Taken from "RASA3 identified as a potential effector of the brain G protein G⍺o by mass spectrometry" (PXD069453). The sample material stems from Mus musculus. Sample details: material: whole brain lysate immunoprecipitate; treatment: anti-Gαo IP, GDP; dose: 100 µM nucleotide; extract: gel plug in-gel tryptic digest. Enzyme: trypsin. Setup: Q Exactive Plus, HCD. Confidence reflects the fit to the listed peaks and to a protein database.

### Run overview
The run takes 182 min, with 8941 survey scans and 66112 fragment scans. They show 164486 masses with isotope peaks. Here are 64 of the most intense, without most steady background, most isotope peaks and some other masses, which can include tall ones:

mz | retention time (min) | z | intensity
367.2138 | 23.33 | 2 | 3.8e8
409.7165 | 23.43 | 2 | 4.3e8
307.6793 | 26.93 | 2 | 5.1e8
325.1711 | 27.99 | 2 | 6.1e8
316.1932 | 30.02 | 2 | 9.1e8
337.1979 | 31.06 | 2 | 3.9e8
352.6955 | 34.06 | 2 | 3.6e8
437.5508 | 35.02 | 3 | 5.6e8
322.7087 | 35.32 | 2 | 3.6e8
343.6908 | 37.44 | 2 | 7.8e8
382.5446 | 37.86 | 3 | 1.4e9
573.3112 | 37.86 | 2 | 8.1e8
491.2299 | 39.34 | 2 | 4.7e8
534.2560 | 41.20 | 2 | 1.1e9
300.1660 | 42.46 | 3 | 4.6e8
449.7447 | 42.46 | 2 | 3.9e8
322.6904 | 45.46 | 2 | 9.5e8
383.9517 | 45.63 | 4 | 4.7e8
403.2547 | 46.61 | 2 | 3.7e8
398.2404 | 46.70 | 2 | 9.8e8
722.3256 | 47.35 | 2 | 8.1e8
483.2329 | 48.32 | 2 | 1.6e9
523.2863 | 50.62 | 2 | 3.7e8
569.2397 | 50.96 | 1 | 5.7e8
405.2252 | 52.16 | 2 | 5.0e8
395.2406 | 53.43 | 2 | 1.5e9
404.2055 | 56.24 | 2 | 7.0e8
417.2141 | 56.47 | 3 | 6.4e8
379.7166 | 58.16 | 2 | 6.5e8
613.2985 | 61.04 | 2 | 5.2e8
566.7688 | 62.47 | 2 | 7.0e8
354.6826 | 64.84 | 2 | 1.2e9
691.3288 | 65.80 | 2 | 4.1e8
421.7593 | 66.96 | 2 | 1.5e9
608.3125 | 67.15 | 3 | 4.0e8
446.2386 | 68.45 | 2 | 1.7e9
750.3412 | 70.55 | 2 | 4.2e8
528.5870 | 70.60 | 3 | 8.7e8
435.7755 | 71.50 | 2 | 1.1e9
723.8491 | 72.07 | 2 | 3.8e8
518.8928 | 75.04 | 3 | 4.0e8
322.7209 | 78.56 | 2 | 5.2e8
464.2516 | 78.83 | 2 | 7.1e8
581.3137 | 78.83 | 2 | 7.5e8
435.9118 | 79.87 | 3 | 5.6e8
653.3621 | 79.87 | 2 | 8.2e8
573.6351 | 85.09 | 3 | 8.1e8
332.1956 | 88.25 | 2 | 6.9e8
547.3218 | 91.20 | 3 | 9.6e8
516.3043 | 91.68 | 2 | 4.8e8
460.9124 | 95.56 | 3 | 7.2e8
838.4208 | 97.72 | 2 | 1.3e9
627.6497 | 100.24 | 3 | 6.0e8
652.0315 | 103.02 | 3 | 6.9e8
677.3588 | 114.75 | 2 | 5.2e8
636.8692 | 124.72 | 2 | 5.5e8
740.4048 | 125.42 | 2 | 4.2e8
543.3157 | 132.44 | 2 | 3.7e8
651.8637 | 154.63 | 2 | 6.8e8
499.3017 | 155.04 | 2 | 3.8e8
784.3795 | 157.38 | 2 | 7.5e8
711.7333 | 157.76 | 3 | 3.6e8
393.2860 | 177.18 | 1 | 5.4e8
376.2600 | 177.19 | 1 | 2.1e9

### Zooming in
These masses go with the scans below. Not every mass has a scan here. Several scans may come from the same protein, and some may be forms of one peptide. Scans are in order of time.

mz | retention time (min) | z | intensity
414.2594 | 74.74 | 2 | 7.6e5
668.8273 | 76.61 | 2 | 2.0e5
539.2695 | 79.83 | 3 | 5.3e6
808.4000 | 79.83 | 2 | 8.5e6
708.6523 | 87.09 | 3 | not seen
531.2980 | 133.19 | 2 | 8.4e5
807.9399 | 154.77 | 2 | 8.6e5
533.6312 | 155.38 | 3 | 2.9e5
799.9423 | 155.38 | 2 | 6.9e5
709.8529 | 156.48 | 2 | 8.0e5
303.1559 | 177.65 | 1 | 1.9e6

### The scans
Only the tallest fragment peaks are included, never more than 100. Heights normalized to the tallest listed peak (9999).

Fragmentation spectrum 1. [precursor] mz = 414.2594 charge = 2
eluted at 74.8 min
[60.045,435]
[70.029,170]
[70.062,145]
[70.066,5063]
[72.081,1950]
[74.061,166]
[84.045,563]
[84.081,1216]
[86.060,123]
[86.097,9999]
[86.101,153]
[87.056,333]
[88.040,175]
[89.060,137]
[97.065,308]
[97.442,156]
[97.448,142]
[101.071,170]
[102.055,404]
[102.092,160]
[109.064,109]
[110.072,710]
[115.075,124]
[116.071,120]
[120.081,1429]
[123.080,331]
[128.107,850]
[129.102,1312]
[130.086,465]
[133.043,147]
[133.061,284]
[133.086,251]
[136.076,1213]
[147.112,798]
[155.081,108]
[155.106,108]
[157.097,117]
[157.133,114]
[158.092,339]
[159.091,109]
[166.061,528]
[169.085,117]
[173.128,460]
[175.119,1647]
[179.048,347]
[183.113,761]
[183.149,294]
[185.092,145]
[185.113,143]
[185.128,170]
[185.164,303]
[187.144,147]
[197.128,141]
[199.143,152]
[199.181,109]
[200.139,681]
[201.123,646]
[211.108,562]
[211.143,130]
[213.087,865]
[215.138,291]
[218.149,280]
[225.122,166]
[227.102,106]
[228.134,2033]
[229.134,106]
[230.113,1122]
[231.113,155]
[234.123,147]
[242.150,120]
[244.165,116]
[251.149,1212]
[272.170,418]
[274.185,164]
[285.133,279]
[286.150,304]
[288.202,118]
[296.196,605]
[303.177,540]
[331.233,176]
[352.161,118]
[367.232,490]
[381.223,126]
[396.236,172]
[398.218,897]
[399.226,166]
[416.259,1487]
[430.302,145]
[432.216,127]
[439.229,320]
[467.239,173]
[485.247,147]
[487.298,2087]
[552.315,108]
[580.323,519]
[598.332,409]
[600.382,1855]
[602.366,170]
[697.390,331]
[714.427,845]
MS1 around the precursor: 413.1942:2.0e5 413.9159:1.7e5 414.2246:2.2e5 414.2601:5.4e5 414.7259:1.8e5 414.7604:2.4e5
Call: LNLALQR
Conf.: confident
Marked peaks:
86.097,immonium L/I
487.298,y4+
228.134,b2+
600.382,y5+
175.119,y1+
416.259,y3+
714.427,y6+
200.139,a2+
84.045,immonium Q-NH3
211.108,b2-NH3+
303.177,y2+
158.092,y1-NH3+
87.056,immonium N
286.150,y2-NH3+
101.071,immonium Q

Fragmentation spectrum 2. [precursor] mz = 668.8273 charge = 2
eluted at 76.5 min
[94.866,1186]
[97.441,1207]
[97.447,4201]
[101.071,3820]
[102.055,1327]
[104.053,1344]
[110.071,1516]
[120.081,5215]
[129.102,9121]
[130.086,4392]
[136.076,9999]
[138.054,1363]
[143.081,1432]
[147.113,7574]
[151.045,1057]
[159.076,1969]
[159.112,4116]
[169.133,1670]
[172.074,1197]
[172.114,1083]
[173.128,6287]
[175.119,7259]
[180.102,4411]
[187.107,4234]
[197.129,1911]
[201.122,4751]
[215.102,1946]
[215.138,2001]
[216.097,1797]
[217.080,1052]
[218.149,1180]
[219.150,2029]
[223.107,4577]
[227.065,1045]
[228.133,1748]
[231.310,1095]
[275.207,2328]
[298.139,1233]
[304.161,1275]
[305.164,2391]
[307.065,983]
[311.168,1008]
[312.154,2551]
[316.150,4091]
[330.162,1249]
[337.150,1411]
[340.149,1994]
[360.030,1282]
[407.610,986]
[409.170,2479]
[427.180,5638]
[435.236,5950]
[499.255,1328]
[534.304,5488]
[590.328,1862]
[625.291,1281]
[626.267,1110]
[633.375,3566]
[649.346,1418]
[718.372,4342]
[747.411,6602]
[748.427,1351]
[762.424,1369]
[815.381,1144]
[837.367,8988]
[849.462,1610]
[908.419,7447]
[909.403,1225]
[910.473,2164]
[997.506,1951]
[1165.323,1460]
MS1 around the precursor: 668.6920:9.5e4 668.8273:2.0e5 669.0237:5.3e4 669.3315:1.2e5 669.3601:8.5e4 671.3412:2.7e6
Call: (-17.03)-QDISYNVVC(+57.02)KK
Conf.: fairly confident
Marked peaks:
136.076,immonium Y
129.102,y1-H2O+
147.113,y1+
747.411,y6+
435.236,y3+
427.180,b4+
534.304,y4+
130.086,y1-NH3+
316.150,internal DIS
101.071,immonium Q
633.375,y5+
312.154,a3+
409.170,b4-H2O+
275.207,y2+
910.473,y7+
340.149,b3+
997.506,y8+
499.255,y8++
298.139,internal DIS-H2O
227.065,b2+

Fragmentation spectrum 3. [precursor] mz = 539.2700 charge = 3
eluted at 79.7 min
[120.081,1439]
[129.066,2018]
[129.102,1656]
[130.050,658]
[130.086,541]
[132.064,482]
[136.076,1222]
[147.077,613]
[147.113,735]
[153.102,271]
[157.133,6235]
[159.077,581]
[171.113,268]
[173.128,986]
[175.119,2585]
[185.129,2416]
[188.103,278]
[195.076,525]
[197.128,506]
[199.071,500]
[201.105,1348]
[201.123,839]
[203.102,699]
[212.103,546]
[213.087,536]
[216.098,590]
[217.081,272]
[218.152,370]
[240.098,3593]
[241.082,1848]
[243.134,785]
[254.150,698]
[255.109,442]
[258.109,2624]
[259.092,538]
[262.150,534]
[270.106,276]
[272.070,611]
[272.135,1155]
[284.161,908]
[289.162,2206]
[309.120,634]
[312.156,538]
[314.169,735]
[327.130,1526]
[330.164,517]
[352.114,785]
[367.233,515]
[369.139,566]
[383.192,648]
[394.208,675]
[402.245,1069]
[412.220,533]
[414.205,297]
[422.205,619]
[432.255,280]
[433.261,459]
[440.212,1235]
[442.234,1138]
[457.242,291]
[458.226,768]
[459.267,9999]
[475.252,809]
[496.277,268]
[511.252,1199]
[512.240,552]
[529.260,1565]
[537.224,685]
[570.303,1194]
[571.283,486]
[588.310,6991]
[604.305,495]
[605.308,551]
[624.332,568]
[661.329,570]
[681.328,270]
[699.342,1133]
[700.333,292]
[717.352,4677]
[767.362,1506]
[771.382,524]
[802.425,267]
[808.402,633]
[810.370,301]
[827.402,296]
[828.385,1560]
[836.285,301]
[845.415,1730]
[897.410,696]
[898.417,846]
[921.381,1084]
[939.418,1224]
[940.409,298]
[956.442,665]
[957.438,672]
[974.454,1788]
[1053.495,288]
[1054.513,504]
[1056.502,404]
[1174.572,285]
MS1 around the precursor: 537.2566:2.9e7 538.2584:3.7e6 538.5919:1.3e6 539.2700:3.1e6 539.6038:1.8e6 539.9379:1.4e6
Call: AIEQSIEQEEGLNR
Conf.: confident
Marked peaks:
459.267,y4+
588.310,y5+
157.133,a2+
717.352,y6+
240.098,internal EQ-H2O
258.109,internal EQ
175.119,y1+
185.129,b2+
289.162,y2+
241.082,internal EE-H2O
974.454,y8+
845.415,y7+
529.260,b5+
828.385,y7-NH3+
511.252,b5-H2O+
570.303,y5-H2O+
272.135,y2-NH3+
442.234,b4+
699.342,y6-H2O+
402.245,y3+
173.128,internal SI-CO
201.123,internal SI
243.134,internal IE
458.226,internal IEQS
314.169,b3+
957.438,y8-H2O+ isotope
956.442,y8-H2O+
808.402,precursor++
216.098,internal QS
624.332,b6-H2O+
512.240,b5-NH3+
259.092,internal EE
312.156,internal SIE-H2O
771.382,b7+
330.164,internal SIE
571.283,y5-NH3+
414.205,y7-H2O++
827.402,y7-H2O+
1174.572,y10+
188.103,internal QS-CO
171.113,internal GL

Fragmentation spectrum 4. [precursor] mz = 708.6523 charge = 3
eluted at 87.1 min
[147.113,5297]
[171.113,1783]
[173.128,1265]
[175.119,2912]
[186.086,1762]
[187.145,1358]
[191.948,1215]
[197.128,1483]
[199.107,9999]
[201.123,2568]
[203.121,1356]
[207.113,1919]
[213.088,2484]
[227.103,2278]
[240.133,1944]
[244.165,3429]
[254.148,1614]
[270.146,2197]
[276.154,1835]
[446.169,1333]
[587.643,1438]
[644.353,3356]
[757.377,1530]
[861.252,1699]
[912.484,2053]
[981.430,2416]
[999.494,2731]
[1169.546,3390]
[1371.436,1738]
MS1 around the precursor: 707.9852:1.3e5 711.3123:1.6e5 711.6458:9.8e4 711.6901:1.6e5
Call: unknown

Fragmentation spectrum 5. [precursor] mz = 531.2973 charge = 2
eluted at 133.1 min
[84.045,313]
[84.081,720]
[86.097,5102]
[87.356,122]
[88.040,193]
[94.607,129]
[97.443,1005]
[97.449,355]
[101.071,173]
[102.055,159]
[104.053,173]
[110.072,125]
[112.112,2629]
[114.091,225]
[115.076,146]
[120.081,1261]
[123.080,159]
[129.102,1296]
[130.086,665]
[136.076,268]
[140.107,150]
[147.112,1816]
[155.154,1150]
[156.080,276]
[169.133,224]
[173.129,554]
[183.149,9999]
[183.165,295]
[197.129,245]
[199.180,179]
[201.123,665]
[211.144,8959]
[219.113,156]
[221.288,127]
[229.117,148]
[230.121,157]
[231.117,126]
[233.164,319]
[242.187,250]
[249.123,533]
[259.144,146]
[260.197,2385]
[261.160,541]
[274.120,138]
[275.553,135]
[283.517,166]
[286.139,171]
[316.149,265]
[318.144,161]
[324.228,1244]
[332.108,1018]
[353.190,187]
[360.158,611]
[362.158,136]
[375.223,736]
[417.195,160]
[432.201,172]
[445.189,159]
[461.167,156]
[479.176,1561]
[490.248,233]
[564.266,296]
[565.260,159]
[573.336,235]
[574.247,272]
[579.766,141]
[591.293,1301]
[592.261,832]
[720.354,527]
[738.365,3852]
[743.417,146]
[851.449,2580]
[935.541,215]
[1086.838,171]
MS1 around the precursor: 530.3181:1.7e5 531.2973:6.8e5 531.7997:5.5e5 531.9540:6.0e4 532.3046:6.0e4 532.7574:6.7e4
Call: (+26.02)-LAIFTDDIK
Conf.: fairly confident
Marked peaks:
183.149,a2+
211.144,b2+
86.097,immonium L/I
738.365,y6+
112.112,a1+
851.449,y7+
260.197,y2+
147.112,y1+
479.176,internal FTDD
591.293,y5+
129.102,y1-H2O+
120.081,immonium F
324.228,b3+
332.108,internal TDD
375.223,y3+
84.081,immonium K-NH3
130.086,y1-NH3+
201.123,internal DI-CO
261.160,internal IF
249.123,internal FT
720.354,y6-H2O+
233.164,internal IF-CO
242.187,y2-H2O+
490.248,y4+
88.040,immonium D
445.189,internal TDDI
140.107,b1+
229.117,internal DI

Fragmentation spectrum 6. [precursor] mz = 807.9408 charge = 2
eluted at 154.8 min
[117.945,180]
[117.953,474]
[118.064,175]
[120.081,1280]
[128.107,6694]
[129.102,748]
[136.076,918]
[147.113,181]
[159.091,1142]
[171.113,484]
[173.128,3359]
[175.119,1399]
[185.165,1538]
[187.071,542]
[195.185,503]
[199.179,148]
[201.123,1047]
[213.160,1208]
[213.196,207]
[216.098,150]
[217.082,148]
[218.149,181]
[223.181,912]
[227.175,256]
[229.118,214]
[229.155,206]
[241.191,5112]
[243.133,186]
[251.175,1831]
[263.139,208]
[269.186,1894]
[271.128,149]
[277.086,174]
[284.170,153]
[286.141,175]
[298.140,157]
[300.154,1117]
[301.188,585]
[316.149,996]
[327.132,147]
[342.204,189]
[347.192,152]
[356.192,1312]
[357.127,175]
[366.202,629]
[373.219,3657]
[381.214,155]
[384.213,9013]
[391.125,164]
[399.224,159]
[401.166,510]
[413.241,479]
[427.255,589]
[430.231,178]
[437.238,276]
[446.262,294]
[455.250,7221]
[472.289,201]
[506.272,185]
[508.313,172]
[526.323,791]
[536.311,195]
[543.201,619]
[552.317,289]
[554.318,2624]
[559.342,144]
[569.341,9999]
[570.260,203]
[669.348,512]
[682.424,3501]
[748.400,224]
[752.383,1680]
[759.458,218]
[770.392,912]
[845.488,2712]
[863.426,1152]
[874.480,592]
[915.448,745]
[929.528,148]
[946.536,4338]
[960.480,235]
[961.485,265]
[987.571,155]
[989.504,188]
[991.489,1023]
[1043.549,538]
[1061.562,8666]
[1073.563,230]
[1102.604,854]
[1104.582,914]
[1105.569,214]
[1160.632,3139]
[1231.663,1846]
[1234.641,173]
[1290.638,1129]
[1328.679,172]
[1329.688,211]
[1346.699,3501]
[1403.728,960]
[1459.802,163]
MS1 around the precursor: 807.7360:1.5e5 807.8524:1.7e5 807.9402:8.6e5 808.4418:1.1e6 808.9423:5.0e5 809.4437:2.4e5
Call: (+42.01)-LLDAVDTYIPVPTR
Conf.: leaning
Marked peaks:
569.341,y5+
384.213,b3+
1061.562,y9+
455.250,b4+
128.107,a1+
241.191,a2+
946.536,y8+
373.219,y3+
682.424,y6+
1346.699,y12+
1160.632,y10+
845.488,y7+
554.318,b5+
269.186,b2+
1231.663,y11+
251.175,b2-H2O+
752.383,b7-H2O+
175.119,y1+
356.192,y3-NH3+
300.154,internal LDA
201.123,internal LD-CO
316.149,internal VDT
136.076,immonium Y
770.392,b7+
526.323,a5+
915.448,b8-H2O+
366.202,b3-H2O+
427.255,a4+
187.071,internal DA
1043.549,y9-H2O+
669.348,b6+
401.166,internal DAVD
171.113,internal AV
552.317,y5-NH3+
437.238,b4-H2O+
229.118,internal LD
1329.688,y12-H2O+ isotope
472.289,y4+
536.311,b5-H2O+
286.141,internal DAV
1328.679,y12-H2O+
399.224,internal LDAV
298.140,internal VDT-H2O
217.082,internal DT

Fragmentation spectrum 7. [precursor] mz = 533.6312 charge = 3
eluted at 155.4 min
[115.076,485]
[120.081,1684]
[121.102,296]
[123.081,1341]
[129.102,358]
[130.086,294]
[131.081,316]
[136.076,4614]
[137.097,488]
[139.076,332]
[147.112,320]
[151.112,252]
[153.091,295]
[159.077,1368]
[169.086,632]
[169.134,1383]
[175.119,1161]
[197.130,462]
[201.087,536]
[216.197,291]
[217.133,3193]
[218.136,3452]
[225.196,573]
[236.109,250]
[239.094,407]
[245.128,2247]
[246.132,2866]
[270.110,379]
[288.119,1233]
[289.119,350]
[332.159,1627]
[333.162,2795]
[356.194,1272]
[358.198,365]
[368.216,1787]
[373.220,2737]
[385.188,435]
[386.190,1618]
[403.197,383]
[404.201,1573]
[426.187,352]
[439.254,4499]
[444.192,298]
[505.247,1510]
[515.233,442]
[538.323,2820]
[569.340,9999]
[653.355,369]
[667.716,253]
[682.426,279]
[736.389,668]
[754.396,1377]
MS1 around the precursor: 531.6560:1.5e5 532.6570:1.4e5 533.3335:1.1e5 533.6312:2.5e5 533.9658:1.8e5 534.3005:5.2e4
Call: (+26.02)-LLDAVDTYIPVPTR
Conf.: fairly confident
Marked peaks:
569.340,y5+
136.076,immonium Y
439.254,b4+
538.323,b5+
373.220,y3+
368.216,b3+
169.134,internal PV-CO
754.396,b7+
356.194,y3-NH3+
175.119,y1+
736.389,b7-H2O+
225.196,a2+
197.130,internal PV
653.355,b6+
682.426,y6+

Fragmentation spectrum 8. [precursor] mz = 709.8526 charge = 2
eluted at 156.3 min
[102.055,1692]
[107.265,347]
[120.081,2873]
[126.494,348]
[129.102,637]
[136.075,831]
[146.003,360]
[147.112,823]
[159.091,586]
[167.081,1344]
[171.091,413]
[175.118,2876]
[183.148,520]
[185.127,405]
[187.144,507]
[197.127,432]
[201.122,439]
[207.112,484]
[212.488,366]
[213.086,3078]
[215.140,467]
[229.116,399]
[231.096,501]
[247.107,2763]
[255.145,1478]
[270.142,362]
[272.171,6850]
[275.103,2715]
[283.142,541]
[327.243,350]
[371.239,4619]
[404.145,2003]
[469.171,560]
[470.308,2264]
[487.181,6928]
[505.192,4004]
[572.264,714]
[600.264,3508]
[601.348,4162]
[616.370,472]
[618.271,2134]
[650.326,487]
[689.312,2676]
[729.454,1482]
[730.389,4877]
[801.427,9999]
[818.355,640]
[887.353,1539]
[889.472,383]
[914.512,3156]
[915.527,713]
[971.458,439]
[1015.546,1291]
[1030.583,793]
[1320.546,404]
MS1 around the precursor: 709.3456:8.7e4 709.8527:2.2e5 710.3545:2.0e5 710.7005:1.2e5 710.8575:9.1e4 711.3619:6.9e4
Call: (-17.03)-QYETLAEMVVPR
Conf.: confident
Marked peaks:
801.427,y7+
487.181,b4-H2O+
272.171,y2+
730.389,y6+
371.239,y3+
601.348,y5+
505.192,b4+
600.264,b5-H2O+
914.512,y8+
213.086,internal ET-H2O
175.118,y1+
247.107,a2+
275.103,b2+
689.312,b6+
470.308,y4+
618.271,b5+
404.145,b3+
102.055,immonium E
255.145,y2-NH3+
136.075,immonium Y
818.355,b7+
187.144,internal TL-CO
231.096,internal ET
215.140,internal TL
197.127,internal VP
185.127,internal LA

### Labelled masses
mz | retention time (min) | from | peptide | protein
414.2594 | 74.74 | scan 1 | LNLALQR | Gucy1a1
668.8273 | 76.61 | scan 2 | (-17.03)-QDISYNVVC(+57.02)KK | Epha4
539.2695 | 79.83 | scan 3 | AIEQSIEQEEGLNR | Stx1b
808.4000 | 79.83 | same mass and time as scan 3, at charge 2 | AIEQSIEQEEGLNR | Stx1b
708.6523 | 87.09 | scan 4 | no label | -
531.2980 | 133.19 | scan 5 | (+26.02)-LAIFTDDIK | Stx1b
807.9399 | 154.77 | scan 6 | (+42.01)-LLDAVDTYIPVPTR (uncertain) | Tufm, if the peptide is right
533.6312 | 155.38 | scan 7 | (+26.02)-LLDAVDTYIPVPTR | Tufm
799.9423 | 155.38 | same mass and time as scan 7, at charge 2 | (+26.02)-LLDAVDTYIPVPTR | Tufm
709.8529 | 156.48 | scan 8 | (-17.03)-QYETLAEMVVPR | Atp6v1c1
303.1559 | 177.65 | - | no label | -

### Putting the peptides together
- Scans 3 and 5: 2 peptides of Syntaxin-1B (Stx1b, P61264). These scans cover residues 94-107 and 173-181 of its 288 residues.